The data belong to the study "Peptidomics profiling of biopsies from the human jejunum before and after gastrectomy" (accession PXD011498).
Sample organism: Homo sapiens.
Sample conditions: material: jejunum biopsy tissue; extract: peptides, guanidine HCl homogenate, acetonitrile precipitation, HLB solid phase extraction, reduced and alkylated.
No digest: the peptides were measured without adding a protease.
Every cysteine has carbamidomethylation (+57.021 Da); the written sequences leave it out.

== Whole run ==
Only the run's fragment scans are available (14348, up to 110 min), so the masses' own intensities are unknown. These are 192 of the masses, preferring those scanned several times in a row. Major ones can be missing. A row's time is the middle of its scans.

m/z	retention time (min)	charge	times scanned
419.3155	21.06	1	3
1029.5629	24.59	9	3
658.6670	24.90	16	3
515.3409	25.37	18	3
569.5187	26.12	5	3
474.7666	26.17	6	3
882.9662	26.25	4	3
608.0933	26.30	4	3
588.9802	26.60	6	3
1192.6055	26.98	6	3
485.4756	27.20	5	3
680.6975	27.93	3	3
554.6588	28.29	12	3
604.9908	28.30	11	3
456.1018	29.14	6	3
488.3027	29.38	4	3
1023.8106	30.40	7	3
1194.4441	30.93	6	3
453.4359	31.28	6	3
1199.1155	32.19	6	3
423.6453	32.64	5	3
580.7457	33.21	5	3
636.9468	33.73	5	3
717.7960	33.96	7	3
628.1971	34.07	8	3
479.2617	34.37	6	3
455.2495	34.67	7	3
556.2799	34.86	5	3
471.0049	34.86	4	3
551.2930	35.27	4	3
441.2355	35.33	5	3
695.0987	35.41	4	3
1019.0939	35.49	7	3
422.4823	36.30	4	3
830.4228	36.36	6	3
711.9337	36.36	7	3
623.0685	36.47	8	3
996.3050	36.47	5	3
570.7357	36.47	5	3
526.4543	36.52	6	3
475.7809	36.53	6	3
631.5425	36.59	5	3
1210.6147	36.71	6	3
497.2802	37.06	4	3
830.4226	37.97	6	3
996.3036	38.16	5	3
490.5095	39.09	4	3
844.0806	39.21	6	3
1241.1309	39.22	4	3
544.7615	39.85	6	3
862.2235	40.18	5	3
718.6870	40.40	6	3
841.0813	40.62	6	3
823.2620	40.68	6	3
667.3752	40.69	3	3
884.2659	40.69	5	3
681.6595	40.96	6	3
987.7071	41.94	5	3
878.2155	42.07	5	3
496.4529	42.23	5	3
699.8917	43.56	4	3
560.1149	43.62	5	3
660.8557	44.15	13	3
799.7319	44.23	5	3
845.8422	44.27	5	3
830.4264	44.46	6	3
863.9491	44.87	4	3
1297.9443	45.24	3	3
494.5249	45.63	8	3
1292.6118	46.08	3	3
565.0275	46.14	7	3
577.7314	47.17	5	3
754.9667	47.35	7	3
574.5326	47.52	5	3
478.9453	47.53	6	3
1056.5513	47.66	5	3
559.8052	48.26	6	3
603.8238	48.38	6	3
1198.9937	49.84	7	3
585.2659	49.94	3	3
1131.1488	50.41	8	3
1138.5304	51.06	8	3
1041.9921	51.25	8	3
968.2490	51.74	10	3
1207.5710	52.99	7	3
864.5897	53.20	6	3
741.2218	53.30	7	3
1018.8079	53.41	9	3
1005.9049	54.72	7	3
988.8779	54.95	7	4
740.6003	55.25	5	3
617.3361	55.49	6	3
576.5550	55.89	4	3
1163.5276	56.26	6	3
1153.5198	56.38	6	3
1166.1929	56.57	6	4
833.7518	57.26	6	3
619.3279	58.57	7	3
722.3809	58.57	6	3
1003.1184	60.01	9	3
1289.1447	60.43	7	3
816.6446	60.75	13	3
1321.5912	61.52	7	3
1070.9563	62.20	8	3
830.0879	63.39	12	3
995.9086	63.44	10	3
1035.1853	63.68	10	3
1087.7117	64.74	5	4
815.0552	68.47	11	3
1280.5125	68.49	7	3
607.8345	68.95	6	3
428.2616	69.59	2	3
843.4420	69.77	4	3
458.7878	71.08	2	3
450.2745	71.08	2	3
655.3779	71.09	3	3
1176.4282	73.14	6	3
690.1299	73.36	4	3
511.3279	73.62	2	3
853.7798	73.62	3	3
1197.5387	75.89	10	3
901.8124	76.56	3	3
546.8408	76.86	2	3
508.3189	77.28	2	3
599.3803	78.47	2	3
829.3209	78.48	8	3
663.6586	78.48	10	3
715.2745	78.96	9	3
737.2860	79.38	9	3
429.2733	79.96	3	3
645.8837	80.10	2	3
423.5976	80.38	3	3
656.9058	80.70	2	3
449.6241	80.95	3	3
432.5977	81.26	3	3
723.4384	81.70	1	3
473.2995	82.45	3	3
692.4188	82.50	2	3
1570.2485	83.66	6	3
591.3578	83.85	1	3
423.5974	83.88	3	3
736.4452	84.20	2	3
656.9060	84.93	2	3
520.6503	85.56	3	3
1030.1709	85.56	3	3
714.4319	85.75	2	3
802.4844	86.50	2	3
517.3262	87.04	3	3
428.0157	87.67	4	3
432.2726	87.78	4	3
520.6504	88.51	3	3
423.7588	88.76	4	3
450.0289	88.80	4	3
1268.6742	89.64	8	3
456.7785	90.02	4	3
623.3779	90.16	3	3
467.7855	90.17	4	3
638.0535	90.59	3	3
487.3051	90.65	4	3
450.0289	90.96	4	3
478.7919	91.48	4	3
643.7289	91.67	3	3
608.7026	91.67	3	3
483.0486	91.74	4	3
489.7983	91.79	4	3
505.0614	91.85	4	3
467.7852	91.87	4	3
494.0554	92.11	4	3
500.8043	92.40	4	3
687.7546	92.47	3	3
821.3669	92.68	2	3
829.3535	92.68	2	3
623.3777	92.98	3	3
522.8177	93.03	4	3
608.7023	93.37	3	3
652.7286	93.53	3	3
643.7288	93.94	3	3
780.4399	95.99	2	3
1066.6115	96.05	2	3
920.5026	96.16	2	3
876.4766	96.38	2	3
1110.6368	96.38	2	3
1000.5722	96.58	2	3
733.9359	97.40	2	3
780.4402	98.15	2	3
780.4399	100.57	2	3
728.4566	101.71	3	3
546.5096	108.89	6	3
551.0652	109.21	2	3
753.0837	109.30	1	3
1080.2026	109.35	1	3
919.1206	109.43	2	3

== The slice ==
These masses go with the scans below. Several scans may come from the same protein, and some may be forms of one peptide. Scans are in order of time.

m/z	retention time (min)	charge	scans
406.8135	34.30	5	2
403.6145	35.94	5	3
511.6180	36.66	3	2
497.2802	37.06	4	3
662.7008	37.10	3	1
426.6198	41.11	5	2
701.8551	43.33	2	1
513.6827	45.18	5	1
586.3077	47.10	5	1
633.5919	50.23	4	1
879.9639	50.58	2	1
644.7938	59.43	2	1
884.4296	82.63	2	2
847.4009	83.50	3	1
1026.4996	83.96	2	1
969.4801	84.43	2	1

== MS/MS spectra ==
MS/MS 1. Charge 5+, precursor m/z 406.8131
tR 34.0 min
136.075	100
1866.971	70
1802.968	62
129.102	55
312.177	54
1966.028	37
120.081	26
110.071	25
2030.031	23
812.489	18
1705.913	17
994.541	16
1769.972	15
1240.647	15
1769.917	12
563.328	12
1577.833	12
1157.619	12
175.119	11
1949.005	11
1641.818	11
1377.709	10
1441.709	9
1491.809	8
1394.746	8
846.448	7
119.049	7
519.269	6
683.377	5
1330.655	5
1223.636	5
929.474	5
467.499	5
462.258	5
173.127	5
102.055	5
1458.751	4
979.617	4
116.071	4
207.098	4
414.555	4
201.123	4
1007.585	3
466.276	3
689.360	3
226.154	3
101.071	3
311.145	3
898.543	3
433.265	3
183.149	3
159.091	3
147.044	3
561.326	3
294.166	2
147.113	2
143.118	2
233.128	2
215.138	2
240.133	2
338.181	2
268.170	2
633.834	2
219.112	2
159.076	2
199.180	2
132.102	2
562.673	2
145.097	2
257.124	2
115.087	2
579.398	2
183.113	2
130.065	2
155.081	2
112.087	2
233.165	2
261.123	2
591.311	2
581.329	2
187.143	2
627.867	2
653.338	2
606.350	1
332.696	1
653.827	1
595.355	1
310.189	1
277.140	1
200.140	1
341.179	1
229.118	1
Annotated peaks: 175.119 (y1 +R) | 312.177 (y2 +H) | 462.258 (y7^2+) | 1157.619 (y9 +YA) | 1441.709 (y11 +HM[+15.9949]) | 1641.818 (y13 +SL) | 1769.917 (y14 +K) | 1866.971 (y15 +P) | 261.123 (b2 +YP) | 294.166 (y2-H2O) | 1240.647 (y10-CH4SO) | 1377.709 (y11-CH4SO) | 1577.833 (y13-CH4SO) | 1705.913 (y14-CH4SO) | 1802.968 (y15-CH4SO) | 233.128 (a2) | 2030.031 (precursor) | 338.181 (int. SLH) | 466.276 (int. KSLH) | 563.328 (int. PKSLH) | 110.071 (immonium H) | 112.087 (immonium R-NH3) | 136.075 (immonium Y)
Hits: {"YPKSLHM[+15.9949]YANRLLDHR": "95%"}
From: Apolipoprotein B-100 (APOB, P04114)

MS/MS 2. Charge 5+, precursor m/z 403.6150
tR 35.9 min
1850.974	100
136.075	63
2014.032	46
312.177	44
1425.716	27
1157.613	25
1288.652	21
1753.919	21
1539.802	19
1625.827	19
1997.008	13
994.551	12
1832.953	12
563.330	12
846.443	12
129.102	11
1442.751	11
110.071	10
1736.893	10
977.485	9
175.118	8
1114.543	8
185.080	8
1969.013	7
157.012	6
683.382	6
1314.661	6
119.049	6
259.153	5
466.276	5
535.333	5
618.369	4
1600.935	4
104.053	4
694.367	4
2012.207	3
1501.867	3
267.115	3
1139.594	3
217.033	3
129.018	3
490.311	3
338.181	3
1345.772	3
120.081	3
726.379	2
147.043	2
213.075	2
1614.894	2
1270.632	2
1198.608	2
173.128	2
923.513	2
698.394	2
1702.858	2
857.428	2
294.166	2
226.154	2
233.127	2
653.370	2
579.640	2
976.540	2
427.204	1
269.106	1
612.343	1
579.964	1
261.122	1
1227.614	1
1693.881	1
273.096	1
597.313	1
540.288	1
Compared with scan 1, the neutral mass is about 15.99 Da lighter. Shared peaks include that scan's b2, y1, y2 and y9. Shifted by that mass: that scan's y11 to 1425.716, y13 to 1625.827, y14 to 1753.919, y15 to 1850.974.
Annotated peaks: 175.118 (y1 +R) | 312.177 (y2 +H) | 427.204 (y3 +D) | 540.288 (y4 +L) | 653.370 (y5 +L) | 923.513 (y7 +NR) | 994.551 (y8 +A) | 1157.613 (y9 +Y) | 1288.652 (y10 +M) | 1425.716 (y11 +H) | 1625.827 (y13 +SL) | 1753.919 (y14 +K) | 1850.974 (y15 +P) | 261.122 (b2 +YP) | 857.428 (b7) | 1702.858 (b14) | 294.166 (y2-H2O) | 976.540 (y8-H2O) | 1139.594 (y9-H2O) | 1270.632 (y10-H2O) | 1736.893 (y14-NH3) | 1832.953 (y15-H2O) | 233.127 (a2) | 2014.032 (precursor) | 226.154 (int. PK) | 269.106 (int. HM) | 338.181 (int. SLH) | 466.276 (int. KSLH) | 563.330 (int. PKSLH) | 694.367 (int. PKSLHM) | 104.053 (immonium M) | 110.071 (immonium H) | 136.075 (immonium Y)
Hits: {"YPKSLHMYANRLLDHR": "99%"}
From: Apolipoprotein B-100 (APOB, P04114)

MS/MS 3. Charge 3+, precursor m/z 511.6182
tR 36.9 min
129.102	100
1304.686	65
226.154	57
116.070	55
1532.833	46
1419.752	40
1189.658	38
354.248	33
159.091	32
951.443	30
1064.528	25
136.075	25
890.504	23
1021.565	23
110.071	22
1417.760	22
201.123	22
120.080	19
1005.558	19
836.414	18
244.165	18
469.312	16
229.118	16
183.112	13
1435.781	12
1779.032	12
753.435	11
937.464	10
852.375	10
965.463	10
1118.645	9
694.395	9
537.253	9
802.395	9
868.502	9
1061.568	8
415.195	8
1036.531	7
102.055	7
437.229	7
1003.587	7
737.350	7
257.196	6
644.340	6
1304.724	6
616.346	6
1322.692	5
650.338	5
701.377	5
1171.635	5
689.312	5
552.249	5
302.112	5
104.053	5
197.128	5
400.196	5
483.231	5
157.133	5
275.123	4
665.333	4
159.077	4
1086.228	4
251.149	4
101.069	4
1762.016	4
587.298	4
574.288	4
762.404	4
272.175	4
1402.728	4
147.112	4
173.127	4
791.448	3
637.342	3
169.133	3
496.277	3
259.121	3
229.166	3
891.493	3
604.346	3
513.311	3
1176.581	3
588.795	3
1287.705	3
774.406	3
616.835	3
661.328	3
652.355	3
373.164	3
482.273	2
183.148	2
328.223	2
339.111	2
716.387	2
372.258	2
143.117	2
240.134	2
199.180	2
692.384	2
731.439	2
Annotated peaks: 116.070 (y1 +P) | 244.165 (y2 +K) | 372.258 (y3 +K) | 469.312 (y4 +P) | 731.439 (y6 +YV) | 868.502 (y7 +H) | 1005.558 (y8 +H) | 1118.645 (y9 +I) | 1304.724 (y10 +W) | 1419.752 (y11 +D) | 229.118 (b2 +LD) | 415.195 (b3 +W) | 665.333 (b5 +IH) | 802.395 (b6 +H) | 965.463 (b7 +Y) | 483.231 (b7^2+) | 1064.528 (b8 +V) | 1417.760 (b11 +PKK) | 226.154 (y2-H2O) | 354.248 (y3-H2O) | 1287.705 (y10-NH3) | 1402.728 (y11-NH3) | 701.377 (y11-H2O^2+) | 201.123 (a2) | 637.342 (a5) | 774.406 (a6) | 937.464 (a7) | 1036.531 (a8) | 1532.833 (precursor) | 400.196 (int. HYV) | 437.229 (int. WIH) | 537.253 (int. HHYV) | 574.288 (int. WIHH) | 110.071 (immonium H) | 136.075 (immonium Y) | 159.091 (immonium W)
Hits: {"LDWIHHYVPKKP": "99%"}
From: Tryptase beta-2 (TPSB2, P20231) (or a close relative)

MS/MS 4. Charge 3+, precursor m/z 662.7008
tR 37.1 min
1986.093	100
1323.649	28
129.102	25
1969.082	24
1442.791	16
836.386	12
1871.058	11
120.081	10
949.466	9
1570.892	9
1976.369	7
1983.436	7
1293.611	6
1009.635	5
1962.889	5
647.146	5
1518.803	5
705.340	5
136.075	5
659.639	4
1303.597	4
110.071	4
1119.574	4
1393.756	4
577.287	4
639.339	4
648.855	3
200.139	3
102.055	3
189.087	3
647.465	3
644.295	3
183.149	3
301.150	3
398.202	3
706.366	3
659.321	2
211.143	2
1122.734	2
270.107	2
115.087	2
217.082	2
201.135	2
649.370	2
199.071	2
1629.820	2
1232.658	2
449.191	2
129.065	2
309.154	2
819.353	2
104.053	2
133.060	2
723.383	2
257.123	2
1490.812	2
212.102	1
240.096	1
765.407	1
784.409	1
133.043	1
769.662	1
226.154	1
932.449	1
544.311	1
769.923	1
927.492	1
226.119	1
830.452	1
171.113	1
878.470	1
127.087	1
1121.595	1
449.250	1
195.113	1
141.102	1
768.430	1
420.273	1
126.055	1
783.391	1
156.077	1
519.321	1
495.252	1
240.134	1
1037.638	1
Annotated peaks: 133.060 (y1 +N) | 449.191 (y3 +CR) | 577.287 (y4 +K) | 705.340 (y5 +Q) | 836.386 (y6 +M) | 949.466 (y7 +L) | 1119.574 (y9 +GI) | 1232.658 (y10 +I) | 1442.791 (y12 +PI) | 1570.892 (y13 +K) | 1871.058 (y16 +TAK) | 217.082 (b2 +DT) | 544.311 (b5 +AKK) | 1037.638 (b10) | 519.321 (b10^2+) | 819.353 (y6-NH3) | 932.449 (y7-NH3) | 199.071 (b2-H2O) | 270.107 (b3-H2O) | 398.202 (b4-H2O) | 189.087 (a2) | 1009.635 (a10) | 1986.093 (precursor) | 104.053 (immonium M) | 133.043 (immonium C(cam))
Hits: {"DTAKKPIIGILMQKCRN": "90%"}
From: Gamma-glutamyl hydrolase (GGH, Q92820)

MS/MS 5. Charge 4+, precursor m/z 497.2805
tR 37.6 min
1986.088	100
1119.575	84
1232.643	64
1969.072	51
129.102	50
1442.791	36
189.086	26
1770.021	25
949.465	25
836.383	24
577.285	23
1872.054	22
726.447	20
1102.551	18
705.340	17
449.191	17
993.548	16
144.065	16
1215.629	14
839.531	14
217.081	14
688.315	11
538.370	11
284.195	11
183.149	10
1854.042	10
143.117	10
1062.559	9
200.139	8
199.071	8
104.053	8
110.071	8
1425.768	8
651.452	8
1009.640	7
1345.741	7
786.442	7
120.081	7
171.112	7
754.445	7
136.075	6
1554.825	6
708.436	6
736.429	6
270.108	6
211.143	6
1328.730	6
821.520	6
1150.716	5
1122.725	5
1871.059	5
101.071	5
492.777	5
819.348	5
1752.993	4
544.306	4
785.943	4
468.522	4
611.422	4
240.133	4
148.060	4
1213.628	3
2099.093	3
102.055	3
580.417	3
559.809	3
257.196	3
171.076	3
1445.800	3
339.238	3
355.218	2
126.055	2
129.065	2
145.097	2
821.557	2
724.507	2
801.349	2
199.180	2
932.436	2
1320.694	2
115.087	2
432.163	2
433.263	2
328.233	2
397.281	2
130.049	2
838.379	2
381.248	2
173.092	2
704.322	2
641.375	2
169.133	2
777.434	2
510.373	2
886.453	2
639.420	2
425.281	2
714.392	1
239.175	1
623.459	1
The same neutral mass as scan 4, at another charge and at about the same time. The peaks in common include scan 4's y4, y5, y6, y7, y9, y10, y12 and y16.
Annotated peaks: 449.191 (y3 +CRN) | 577.285 (y4 +K) | 705.340 (y5 +Q) | 836.383 (y6 +M) | 949.465 (y7 +L) | 1062.559 (y8 +I) | 1119.575 (y9 +G) | 1232.643 (y10 +I) | 1345.741 (y11 +I) | 1442.791 (y12 +P) | 785.943 (y13^2+ +K) | 1770.021 (y15 +AK) | 1871.059 (y16 +T) | 468.522 (y16^4+) | 217.081 (b2 +DT) | 544.306 (b5 +AKK) | 754.445 (b7 +PI) | 1150.716 (b11) | 1854.042 (b16) | 432.163 (y3-NH3) | 688.315 (y5-NH3) | 819.348 (y6-NH3) | 932.436 (y7-NH3) | 1102.551 (y9-NH3) | 1215.629 (y10-NH3) | 1328.730 (y11-NH3) | 1425.768 (y12-NH3) | 777.434 (y13-NH3^2+) | 1752.993 (y15-NH3) | 199.071 (b2-H2O) | 270.108 (b3-H2O) | 736.429 (b7-H2O) | 189.086 (a2) | 726.447 (a7) | 1122.725 (a11) | 492.777 (precursor-H2O^4+) | 993.548 (precursor^2+) | 1986.088 (precursor) | 143.117 (int. IG-CO) | 145.097 (int. TA-CO) | 171.112 (int. IG) | 173.092 (int. TA) | 183.149 (int. PI-CO) | 200.139 (int. AK) | 211.143 (int. PI) | 257.196 (int. KK) | 284.195 (int. IIG) | 328.233 (int. AKK) | 339.238 (int. KPI) | 381.248 (int. PIIG) | 397.281 (int. IIGI) | 101.071 (immonium Q) | 104.053 (immonium M) | 786.442 (y13^2+ 13C)
Hits: {"DTAKKPIIGILMQKCRN": "99%"}
From: Gamma-glutamyl hydrolase (GGH, Q92820)

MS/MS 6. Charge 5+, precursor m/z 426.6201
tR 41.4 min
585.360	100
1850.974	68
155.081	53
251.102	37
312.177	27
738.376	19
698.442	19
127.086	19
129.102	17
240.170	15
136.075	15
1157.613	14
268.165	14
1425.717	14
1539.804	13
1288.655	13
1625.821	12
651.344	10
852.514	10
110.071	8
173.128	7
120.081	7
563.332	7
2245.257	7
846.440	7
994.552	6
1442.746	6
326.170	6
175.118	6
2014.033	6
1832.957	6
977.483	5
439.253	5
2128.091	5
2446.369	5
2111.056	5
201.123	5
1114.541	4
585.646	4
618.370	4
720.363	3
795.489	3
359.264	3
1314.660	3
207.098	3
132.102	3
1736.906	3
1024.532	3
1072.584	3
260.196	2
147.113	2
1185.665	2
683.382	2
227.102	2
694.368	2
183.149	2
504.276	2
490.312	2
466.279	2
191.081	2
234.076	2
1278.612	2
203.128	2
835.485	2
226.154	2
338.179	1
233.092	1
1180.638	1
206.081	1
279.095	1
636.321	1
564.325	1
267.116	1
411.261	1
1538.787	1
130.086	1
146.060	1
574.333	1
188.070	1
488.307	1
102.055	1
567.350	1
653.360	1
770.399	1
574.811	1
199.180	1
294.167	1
Relative to scan 2, this peptide measures about 115.03 Da heavier. Recurring here: scan 2's y1, y2, y8, y9, y10, y11, y13 and y15.
Annotated peaks: 175.118 (y1 +R) | 312.177 (y2 +H) | 994.552 (y8) | 1157.613 (y9 +Y) | 1288.655 (y10 +M) | 1425.717 (y11 +H) | 1538.787 (y12 +L) | 1625.821 (y13 +S) | 1850.974 (y15 +PK) | 2014.033 (y16 +Y) | 279.095 (b2 +DY) | 294.167 (y2-H2O) | 636.321 (y10-NH3^2+) | 1736.906 (y14-NH3) | 1832.957 (y15-H2O) | 251.102 (a2) | 338.179 (int. SLH) | 563.332 (int. PKSLH) | 694.368 (int. PKSLHM) | 110.071 (immonium H) | 136.075 (immonium Y)
Hits: {"DYPKSLHMYANRLLDHR": "99%"}
From: Apolipoprotein B-100 (APOB, P04114)

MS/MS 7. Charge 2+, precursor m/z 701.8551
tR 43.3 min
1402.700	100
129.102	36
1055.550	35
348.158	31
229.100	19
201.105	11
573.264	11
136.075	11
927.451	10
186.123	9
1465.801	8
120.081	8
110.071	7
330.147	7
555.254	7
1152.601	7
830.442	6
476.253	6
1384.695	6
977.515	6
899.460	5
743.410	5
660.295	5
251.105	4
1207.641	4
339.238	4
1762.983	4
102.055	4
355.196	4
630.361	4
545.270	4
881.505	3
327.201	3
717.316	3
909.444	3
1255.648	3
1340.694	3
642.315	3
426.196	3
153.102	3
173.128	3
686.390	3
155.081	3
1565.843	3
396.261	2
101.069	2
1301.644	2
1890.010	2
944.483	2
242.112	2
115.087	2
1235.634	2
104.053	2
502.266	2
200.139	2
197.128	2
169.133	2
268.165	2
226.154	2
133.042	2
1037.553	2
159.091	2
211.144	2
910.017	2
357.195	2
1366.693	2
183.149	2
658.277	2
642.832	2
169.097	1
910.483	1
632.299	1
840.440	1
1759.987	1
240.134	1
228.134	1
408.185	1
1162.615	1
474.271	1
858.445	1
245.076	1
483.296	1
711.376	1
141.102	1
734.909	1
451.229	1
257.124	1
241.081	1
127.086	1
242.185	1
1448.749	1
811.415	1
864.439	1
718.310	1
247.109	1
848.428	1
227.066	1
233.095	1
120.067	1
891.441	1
Annotated peaks: 120.067 (y1 +T) | 251.105 (y2 +M) | 348.158 (y3 +P) | 476.253 (y4 +K) | 686.390 (y6 +PL) | 743.410 (y7 +G) | 830.442 (y8 +S) | 977.515 (y9 +F) | 1162.615 (y11 +GK) | 241.081 (b2 +[-17.0265]-QE) | 426.196 (b4 +GK) | 573.264 (b5 +F) | 660.295 (b6 +S) | 717.316 (b7 +G) | 927.451 (b9 +PL) | 1055.550 (b10 +K) | 1152.601 (b11 +P) | 102.055 (y1-H2O) | 233.095 (y2-H2O) | 330.147 (y3-H2O) | 408.185 (b4-H2O) | 555.254 (b5-H2O) | 909.444 (b9-H2O) | 545.270 (a5) | 632.299 (a6) | 899.460 (a9) | 1402.700 (precursor) | 242.112 (int. SGP) | 268.165 (int. GPL) | 339.238 (int. PLK) | 355.196 (int. SGPL) | 357.195 (int. KPM) | 396.261 (int. GPLK) | 101.069 (immonium Q) | 104.053 (immonium M) | 120.081 (immonium F)
Hits: {"[-17.0265]-QEGKFSGPLKPMT": "99%"}
From: Cadherin-17 (CDH17, Q12864)

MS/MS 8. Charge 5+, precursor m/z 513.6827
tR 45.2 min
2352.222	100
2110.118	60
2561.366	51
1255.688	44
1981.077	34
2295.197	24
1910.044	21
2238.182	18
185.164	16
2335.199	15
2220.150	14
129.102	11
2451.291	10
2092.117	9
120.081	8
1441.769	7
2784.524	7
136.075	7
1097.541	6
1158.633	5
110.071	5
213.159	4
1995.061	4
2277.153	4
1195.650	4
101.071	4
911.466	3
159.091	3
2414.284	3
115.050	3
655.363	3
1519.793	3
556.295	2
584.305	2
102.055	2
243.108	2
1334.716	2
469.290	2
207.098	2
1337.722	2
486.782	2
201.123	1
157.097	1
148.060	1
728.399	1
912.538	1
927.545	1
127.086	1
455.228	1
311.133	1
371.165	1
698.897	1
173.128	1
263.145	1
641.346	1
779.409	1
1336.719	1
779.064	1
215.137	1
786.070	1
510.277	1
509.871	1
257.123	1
Annotated peaks: 486.782 (y8^2+) | 1158.633 (y9 +W) | 1255.688 (y10 +P) | 1441.769 (y11 +W) | 1910.044 (y15) | 1981.077 (y16 +A) | 2110.118 (y17 +E) | 2238.182 (y18 +Q) | 2295.197 (y19 +G) | 2352.222 (y20 +G) | 2451.291 (y21 +V) | 213.159 (b2 +IV) | 584.305 (b6) | 728.399 (y6-NH3) | 2092.117 (y17-H2O) | 2220.150 (y18-H2O) | 2335.199 (y20-NH3) | 185.164 (a2) | 510.277 (precursor-NH3^5+) | 115.050 (int. GG) | 129.102 (int. VG-CO) | 157.097 (int. VG) | 173.128 (int. SL-CO) | 201.123 (int. SL) | 243.108 (int. GGQ) | 469.290 (int. PRSK) | 655.363 (int. PRSKW) | 101.071 (immonium Q) | 102.055 (immonium E) | 159.091 (immonium W)
Hits: {"IVGGQEAPRSKWPWQVSLRVRD": "99%"}
From: Tryptase beta-2 (TPSB2, P20231)

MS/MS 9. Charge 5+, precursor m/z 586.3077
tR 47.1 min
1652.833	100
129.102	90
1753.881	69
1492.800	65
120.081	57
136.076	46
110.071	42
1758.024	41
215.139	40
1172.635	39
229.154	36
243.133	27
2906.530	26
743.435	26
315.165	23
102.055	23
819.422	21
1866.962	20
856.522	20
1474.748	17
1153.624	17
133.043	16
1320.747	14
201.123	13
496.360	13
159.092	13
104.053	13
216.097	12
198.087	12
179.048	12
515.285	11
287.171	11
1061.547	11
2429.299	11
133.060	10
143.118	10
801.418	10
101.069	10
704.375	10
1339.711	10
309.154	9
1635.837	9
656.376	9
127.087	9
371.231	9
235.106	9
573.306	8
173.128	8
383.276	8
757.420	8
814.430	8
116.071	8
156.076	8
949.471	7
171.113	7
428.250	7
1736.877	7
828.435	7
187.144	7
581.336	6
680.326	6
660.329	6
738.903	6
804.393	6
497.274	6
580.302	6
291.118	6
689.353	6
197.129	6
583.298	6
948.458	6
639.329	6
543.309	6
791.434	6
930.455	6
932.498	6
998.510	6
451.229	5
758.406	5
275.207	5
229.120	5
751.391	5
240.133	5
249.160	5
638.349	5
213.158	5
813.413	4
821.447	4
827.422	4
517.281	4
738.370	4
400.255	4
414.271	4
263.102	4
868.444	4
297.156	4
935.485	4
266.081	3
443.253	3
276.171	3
Annotated peaks: 275.207 (y2 +KK) | 1320.747 (y10) | 1492.800 (y12 +GD) | 1652.833 (y13 +C) | 1753.881 (y14 +T) | 1866.962 (y15 +L) | 998.510 (y16^2+ +E) | 243.133 (b2 +IE) | 819.422 (b7) | 932.498 (b8 +L) | 1061.547 (b9 +E) | 638.349 (b11^2+ +LT) | 129.102 (y1-H2O) | 868.444 (y14-H2O^2+) | 639.329 (b6-NH3) | 801.418 (b7-H2O) | 215.139 (a2) | 101.069 (immonium Q) | 102.055 (immonium E) | 120.081 (immonium F) | 133.043 (immonium C(cam)) | 136.076 (immonium Y)
Hits: {"IEGDKLYLELTCGDQVCRQVFKKK": "90%"}
From: Retinol-binding protein 2 (RBP2, P50120)

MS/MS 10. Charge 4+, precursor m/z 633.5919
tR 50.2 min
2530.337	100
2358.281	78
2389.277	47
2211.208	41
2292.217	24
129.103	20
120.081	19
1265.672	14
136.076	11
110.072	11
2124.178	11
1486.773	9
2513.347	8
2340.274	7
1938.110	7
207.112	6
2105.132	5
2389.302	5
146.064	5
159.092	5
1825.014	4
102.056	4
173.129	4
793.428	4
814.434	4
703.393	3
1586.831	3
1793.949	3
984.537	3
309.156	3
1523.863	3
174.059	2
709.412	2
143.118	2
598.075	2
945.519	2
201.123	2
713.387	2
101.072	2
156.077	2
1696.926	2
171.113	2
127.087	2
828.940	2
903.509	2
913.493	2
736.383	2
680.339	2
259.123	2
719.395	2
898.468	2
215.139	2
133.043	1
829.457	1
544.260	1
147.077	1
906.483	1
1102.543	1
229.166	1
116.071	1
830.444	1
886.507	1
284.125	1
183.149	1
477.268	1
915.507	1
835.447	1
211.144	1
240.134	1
Annotated peaks: 886.507 (y8) | 1696.926 (y16) | 1825.014 (y17 +K) | 1938.110 (y18 +L) | 2124.178 (y19 +W) | 2211.208 (y20 +S) | 2358.281 (y21 +F) | 174.059 (b1 +[+42.0106]-M) | 102.056 (y1-H2O) | 201.123 (y2-H2O) | 2340.274 (y21-H2O) | 146.064 (a1) | 101.072 (immonium Q) | 120.081 (immonium F) | 159.092 (immonium W)
Hits: {"[+42.0106]-MFSWLKRGGARGQQPEAIRTVT": "90%"}
From: EH domain-containing protein 2 (EHD2, Q9NZN4)

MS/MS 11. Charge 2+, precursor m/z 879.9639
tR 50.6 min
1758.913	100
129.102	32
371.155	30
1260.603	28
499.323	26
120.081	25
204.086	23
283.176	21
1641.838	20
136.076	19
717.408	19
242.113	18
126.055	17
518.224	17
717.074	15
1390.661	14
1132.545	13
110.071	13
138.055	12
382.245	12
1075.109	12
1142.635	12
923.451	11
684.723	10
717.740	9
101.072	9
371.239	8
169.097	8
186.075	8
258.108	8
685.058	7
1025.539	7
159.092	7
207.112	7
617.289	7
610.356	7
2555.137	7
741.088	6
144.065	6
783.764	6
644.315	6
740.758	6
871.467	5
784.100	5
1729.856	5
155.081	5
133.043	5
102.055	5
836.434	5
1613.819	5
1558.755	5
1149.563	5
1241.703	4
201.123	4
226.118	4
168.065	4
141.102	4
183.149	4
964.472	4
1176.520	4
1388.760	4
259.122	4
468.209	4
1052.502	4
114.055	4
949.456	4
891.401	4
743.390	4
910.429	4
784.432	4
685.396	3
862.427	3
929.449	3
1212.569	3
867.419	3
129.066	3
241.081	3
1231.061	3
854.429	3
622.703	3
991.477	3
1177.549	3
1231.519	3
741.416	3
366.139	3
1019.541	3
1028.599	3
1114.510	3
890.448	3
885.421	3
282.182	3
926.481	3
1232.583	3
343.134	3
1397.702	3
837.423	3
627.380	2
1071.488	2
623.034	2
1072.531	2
Annotated peaks: 499.323 (y5) | 627.380 (y6 +Q) | 1028.599 (y9 +CKI) | 1142.635 (y10 +N) | 1241.703 (y11 +V) | 1388.760 (y12 +F) | 114.055 (b1 +[+42.0106]-A) | 242.113 (b2 +Q) | 371.155 (b3 +E) | 518.224 (b4 +F) | 617.289 (b5 +V) | 1132.545 (b9) | 1260.603 (b10 +Q) | 1641.838 (b14) | 610.356 (y6-NH3) | 1758.913 (precursor) | 283.176 (int. PGK) | 382.245 (int. PGKV) | 101.072 (immonium Q) | 102.055 (immonium E) | 120.081 (immonium F) | 133.043 (immonium C(cam))
Hits: {"[+42.0106]-AQEFVNCKIQPGKVV": "99%"}
From: Glutaredoxin-1 (GLRX, P35754)

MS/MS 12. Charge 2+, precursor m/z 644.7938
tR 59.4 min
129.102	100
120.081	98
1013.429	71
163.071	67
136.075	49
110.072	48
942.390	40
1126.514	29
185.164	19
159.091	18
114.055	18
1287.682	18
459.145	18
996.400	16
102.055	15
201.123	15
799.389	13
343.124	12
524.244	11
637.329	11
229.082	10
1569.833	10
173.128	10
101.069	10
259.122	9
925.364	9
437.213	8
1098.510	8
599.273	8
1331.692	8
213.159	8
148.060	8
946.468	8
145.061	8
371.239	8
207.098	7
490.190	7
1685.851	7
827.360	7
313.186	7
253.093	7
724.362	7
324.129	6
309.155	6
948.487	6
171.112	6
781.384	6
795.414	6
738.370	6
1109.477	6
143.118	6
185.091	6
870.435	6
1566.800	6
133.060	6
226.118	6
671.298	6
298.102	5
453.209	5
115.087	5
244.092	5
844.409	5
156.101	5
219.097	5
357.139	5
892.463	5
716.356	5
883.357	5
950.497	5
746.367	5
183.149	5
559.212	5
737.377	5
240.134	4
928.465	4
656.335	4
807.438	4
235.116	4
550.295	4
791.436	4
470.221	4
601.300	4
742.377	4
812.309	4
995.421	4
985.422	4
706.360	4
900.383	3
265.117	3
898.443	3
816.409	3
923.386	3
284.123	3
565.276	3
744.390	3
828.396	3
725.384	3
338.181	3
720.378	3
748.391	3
Annotated peaks: 163.071 (y2 +SG) | 599.273 (y6) | 799.389 (y8 +SL) | 946.468 (y9 +F) | 114.055 (b1 +[+42.0106]-A) | 229.082 (b2 +D) | 343.124 (b3 +N) | 490.190 (b4 +F) | 827.360 (b7 +SLH) | 942.390 (b8 +D) | 1013.429 (b9 +A) | 1126.514 (b10 +L) | 145.061 (y2-H2O) | 781.384 (y8-H2O) | 928.465 (y9-H2O) | 559.212 (b5-H2O) | 925.364 (b8-NH3) | 995.421 (b9-H2O) | 996.400 (b9-NH3) | 1109.477 (b10-NH3) | 173.128 (int. SL-CO) | 201.123 (int. SL) | 253.093 (int. HD) | 324.129 (int. HDA) | 338.181 (int. SLH) | 437.213 (int. LHDA) | 453.209 (int. SLHD) | 110.072 (immonium H) | 120.081 (immonium F)
Hits: {"[+42.0106]-ADNFSLHDALSG": "99%"}
From: Galectin-3 (LGALS3, P17931)

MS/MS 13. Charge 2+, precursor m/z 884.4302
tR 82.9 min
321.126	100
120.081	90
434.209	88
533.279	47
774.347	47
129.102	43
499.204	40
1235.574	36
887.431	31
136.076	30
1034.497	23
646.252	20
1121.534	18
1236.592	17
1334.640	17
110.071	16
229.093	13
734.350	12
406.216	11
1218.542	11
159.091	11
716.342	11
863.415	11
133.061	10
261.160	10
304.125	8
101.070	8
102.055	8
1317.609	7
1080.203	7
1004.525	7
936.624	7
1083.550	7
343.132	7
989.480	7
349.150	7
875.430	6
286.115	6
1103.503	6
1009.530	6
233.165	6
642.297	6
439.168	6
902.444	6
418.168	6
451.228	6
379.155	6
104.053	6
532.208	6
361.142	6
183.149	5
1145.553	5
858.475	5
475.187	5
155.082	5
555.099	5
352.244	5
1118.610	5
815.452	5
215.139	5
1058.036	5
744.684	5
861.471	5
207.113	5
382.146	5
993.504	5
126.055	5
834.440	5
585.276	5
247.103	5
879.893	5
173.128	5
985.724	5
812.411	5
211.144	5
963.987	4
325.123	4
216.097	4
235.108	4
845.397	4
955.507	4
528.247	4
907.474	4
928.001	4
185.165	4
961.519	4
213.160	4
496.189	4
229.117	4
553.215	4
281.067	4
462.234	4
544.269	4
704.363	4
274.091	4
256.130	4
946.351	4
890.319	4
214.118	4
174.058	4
Annotated peaks: 133.061 (y2 +GG) | 247.103 (y4 +GG) | 304.125 (y5 +G) | 361.142 (y6 +G) | 418.168 (y7 +G) | 475.187 (y8 +G) | 532.208 (y9 +G) | 646.252 (y11 +GG) | 774.347 (y12 +K) | 887.431 (y13 +L) | 1034.497 (y14 +F) | 1121.534 (y15 +S) | 1235.574 (y16 +N) | 1334.640 (y17 +V) | 174.058 (b1 +[+42.0106]-M) | 321.126 (b2 +F) | 434.209 (b3 +L) | 533.279 (b4 +V) | 734.350 (b6 +NS) | 704.363 (b14^2+) | 229.093 (y4-H2O) | 1218.542 (y16-NH3) | 1317.609 (y17-NH3) | 716.342 (b6-H2O) | 863.415 (b7-H2O) | 406.216 (a3) | 185.165 (int. LV-CO) | 207.113 (int. SF-CO) | 213.160 (int. LV) | 214.118 (int. VN) | 233.165 (int. FL-CO) | 235.108 (int. SF) | 261.160 (int. FL) | 349.150 (int. NSF) | 462.234 (int. NSFL) | 104.053 (immonium M) | 120.081 (immonium F)
Hits: {"[+42.0106]-MFLVNSFLKGGGGGGGGGGG": "99%"}
From: Calpain small subunit 1 (CAPNS1, P04632)

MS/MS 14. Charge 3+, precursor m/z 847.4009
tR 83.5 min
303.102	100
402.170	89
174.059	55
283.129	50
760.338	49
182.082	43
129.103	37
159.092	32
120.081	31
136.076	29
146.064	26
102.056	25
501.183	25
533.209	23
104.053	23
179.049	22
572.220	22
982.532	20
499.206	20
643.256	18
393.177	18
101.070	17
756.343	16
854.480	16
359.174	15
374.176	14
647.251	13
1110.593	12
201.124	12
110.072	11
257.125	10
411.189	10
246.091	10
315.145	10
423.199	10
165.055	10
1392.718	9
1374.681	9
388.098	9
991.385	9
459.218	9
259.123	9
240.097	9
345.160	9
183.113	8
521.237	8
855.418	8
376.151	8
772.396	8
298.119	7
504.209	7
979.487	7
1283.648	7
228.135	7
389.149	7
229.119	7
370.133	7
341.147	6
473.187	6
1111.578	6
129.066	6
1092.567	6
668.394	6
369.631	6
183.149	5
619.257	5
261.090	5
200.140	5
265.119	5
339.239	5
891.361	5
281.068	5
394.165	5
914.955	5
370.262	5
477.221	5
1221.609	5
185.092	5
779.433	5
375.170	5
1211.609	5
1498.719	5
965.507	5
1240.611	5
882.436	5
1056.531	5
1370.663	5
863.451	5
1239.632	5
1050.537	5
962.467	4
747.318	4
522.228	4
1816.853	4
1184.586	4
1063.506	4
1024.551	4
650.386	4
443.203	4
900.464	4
Annotated peaks: 182.082 (y1 +Y) | 283.129 (y2 +T) | 411.189 (y3 +Q) | 1392.718 (y11) | 174.059 (b1 +[+42.0106]-M) | 303.102 (b2 +E) | 402.170 (b3 +V) | 533.209 (b4 +M) | 647.251 (b5 +N) | 760.338 (b6 +L) | 265.119 (y2-H2O) | 393.177 (y3-H2O) | 394.165 (y3-NH3) | 521.237 (y4-H2O) | 146.064 (a1) | 374.176 (a3) | 619.257 (a5) | 183.113 (int. VT-H2O) | 200.140 (int. NL-CO) | 201.124 (int. VT) | 228.135 (int. NL) | 229.119 (int. EV) | 246.091 (int. MN) | 257.125 (int. QQ) | 261.090 (int. ME) | 315.145 (int. WQ) | 339.239 (int. PIK) | 345.160 (int. VMN) | 359.174 (int. MNL) | 389.149 (int. MEQ) | 443.203 (int. WQQ) | 668.394 (int. PIKVTE) | 101.070 (immonium Q) | 102.056 (immonium E) | 104.053 (immonium M) | 136.076 (immonium Y) | 159.092 (immonium W)
Hits: {"[+42.0106]-MEVMNLMEQPIKVTEWQQTY": "99%"}
From: Junction plakoglobin (JUP, P14923)

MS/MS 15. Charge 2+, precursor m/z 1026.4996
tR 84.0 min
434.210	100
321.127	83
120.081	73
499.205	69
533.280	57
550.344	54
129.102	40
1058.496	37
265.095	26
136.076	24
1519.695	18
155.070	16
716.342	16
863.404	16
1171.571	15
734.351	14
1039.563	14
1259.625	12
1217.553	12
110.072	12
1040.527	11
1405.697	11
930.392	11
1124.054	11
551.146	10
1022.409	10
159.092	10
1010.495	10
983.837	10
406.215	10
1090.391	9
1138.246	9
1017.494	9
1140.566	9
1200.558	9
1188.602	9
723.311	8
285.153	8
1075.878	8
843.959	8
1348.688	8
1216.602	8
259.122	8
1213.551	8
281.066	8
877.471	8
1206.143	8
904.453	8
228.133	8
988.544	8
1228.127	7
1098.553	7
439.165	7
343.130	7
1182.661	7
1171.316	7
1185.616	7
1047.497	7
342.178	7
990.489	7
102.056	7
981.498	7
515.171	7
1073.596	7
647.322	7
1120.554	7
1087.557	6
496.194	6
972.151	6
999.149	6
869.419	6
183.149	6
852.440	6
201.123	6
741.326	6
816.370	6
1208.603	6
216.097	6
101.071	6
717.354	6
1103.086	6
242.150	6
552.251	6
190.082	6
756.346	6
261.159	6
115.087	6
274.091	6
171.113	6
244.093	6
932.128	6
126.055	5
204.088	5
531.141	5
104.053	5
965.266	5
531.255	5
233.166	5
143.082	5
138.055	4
Relative to scan 13, this peptide measures about 284.14 Da heavier. The peaks in common include scan 13's b2, b3, b4 and b6. Shifted by that mass: scan 13's y4 to 531.255 (y8 here), y11 to 930.392 (y15 here), y12 to 1058.496 (y16 here), y13 to 1171.571 (y17 here), y15 to 1405.697 (y19 here).
Annotated peaks: 190.082 (y3 +GGG) | 531.255 (y8) | 816.370 (y13) | 930.392 (y15 +GG) | 1058.496 (y16 +K) | 1171.571 (y17 +L) | 1405.697 (y19 +SF) | 321.127 (b2 +[+42.0106]-MF) | 434.210 (b3 +L) | 533.280 (b4 +V) | 647.322 (b5 +N) | 734.351 (b6 +S) | 285.153 (y4-H2O) | 716.342 (b6-H2O) | 863.404 (b7-H2O) | 406.215 (a3) | 1017.494 (precursor-H2O^2+) | 228.133 (int. GGL) | 104.053 (immonium M) | 120.081 (immonium F)
Hits: {"[+42.0106]-MFLVNSFLKGGGGGGGGGGGLGGG": "90%"}
From: Calpain small subunit 1 (CAPNS1, P04632)

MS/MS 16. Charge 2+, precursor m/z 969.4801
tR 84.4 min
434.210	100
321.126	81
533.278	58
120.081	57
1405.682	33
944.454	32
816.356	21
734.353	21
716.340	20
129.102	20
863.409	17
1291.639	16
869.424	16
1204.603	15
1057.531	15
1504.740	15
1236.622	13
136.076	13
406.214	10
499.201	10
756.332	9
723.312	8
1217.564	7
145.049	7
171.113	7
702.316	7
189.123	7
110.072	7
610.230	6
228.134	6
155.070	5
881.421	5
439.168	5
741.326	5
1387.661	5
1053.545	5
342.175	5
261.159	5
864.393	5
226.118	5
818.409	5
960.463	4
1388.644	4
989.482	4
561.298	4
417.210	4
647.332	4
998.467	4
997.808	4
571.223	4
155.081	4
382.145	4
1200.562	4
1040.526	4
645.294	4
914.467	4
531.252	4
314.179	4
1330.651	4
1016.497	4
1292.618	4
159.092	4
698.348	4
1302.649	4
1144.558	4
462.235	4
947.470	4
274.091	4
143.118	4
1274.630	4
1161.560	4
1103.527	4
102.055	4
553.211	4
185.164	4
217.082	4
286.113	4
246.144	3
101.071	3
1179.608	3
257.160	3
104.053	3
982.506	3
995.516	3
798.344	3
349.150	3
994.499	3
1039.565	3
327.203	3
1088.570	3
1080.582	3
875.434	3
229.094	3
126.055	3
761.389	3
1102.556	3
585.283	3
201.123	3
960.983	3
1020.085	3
Against scan 15, the neutral mass is about 114.04 Da lighter. The peaks in common include scan 15's b2, b3, b4 and b6. Moved by the same mass: that scan's y8 to 417.210 (y6 here), y13 to 702.316 (y11 here), y15 to 816.356 (y13 here), y16 to 944.454 (y14 here), y17 to 1057.531 (y15 here).
Annotated peaks: 189.123 (y2 +LG) | 246.144 (y3 +G) | 417.210 (y6 +GGG) | 531.252 (y8 +GG) | 645.294 (y10 +GG) | 702.316 (y11 +G) | 816.356 (y13 +GG) | 944.454 (y14 +K) | 1057.531 (y15 +L) | 1204.603 (y16 +F) | 1291.639 (y17 +S) | 1405.682 (y18 +N) | 1504.740 (y19 +V) | 321.126 (b2 +[+42.0106]-MF) | 434.210 (b3 +L) | 533.278 (b4 +V) | 734.353 (b6 +NS) | 881.421 (b7 +F) | 994.499 (b8 +L) | 1179.608 (b10 +KG) | 761.389 (b16^2+) | 818.409 (b18^2+ +GG) | 171.113 (y2-H2O) | 228.134 (y3-H2O) | 1387.661 (y18-H2O) | 1388.644 (y18-NH3) | 716.340 (b6-H2O) | 863.409 (b7-H2O) | 864.393 (b7-NH3) | 406.214 (a3) | 960.463 (precursor-H2O^2+) | 229.094 (int. GGGG) | 261.159 (int. FL) | 327.203 (int. LVN) | 349.150 (int. NSF) | 462.235 (int. NSFL) | 104.053 (immonium M) | 120.081 (immonium F)
Hits: {"[+42.0106]-MFLVNSFLKGGGGGGGGGGGLG": "99%"}
From: Calpain small subunit 1 (CAPNS1, P04632)

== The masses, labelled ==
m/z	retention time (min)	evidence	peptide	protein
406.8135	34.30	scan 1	YPKSLHM[+15.9949]YANRLLDHR	APOB
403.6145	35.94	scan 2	YPKSLHMYANRLLDHR	APOB
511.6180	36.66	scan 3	LDWIHHYVPKKP	TPSB2 (or a close relative)
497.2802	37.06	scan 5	DTAKKPIIGILMQKCRN	GGH
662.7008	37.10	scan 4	DTAKKPIIGILMQKCRN	GGH
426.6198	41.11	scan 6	DYPKSLHMYANRLLDHR	APOB
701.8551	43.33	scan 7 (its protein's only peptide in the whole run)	[-17.0265]-QEGKFSGPLKPMT	CDH17 (rests on one peptide)
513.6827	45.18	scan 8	IVGGQEAPRSKWPWQVSLRVRD	TPSB2
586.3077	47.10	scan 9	IEGDKLYLELTCGDQVCRQVFKKK	RBP2
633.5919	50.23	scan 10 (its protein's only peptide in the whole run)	[+42.0106]-MFSWLKRGGARGQQPEAIRTVT	EHD2 (rests on one peptide)
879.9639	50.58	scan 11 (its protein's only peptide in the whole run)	[+42.0106]-AQEFVNCKIQPGKVV	GLRX (rests on one peptide)
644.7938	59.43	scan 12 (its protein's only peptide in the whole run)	[+42.0106]-ADNFSLHDALSG	LGALS3 (rests on one peptide)
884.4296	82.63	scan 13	[+42.0106]-MFLVNSFLKGGGGGGGGGGG	CAPNS1
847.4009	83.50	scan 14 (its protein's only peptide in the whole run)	[+42.0106]-MEVMNLMEQPIKVTEWQQTY	JUP (rests on one peptide)
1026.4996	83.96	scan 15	[+42.0106]-MFLVNSFLKGGGGGGGGGGGLGGG	CAPNS1
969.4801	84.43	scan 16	[+42.0106]-MFLVNSFLKGGGGGGGGGGGLG	CAPNS1

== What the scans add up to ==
- Scans 1, 2 and 6: 2 peptides of Apolipoprotein B-100 (APOB, P04114). These scans cover residues 1199-1215 of its 4563 residues.
- Scans 3 and 8: 2 peptides of Tryptase beta-2 (TPSB2, P20231). These scans cover residues 31-52 and 264-275 of its 275 residues. 1 of the peptides could also come from a close relative.
- Scans 13, 15 and 16: 3 peptides of Calpain small subunit 1 (CAPNS1, P04632). These scans cover residues 1-24 of its 268 residues.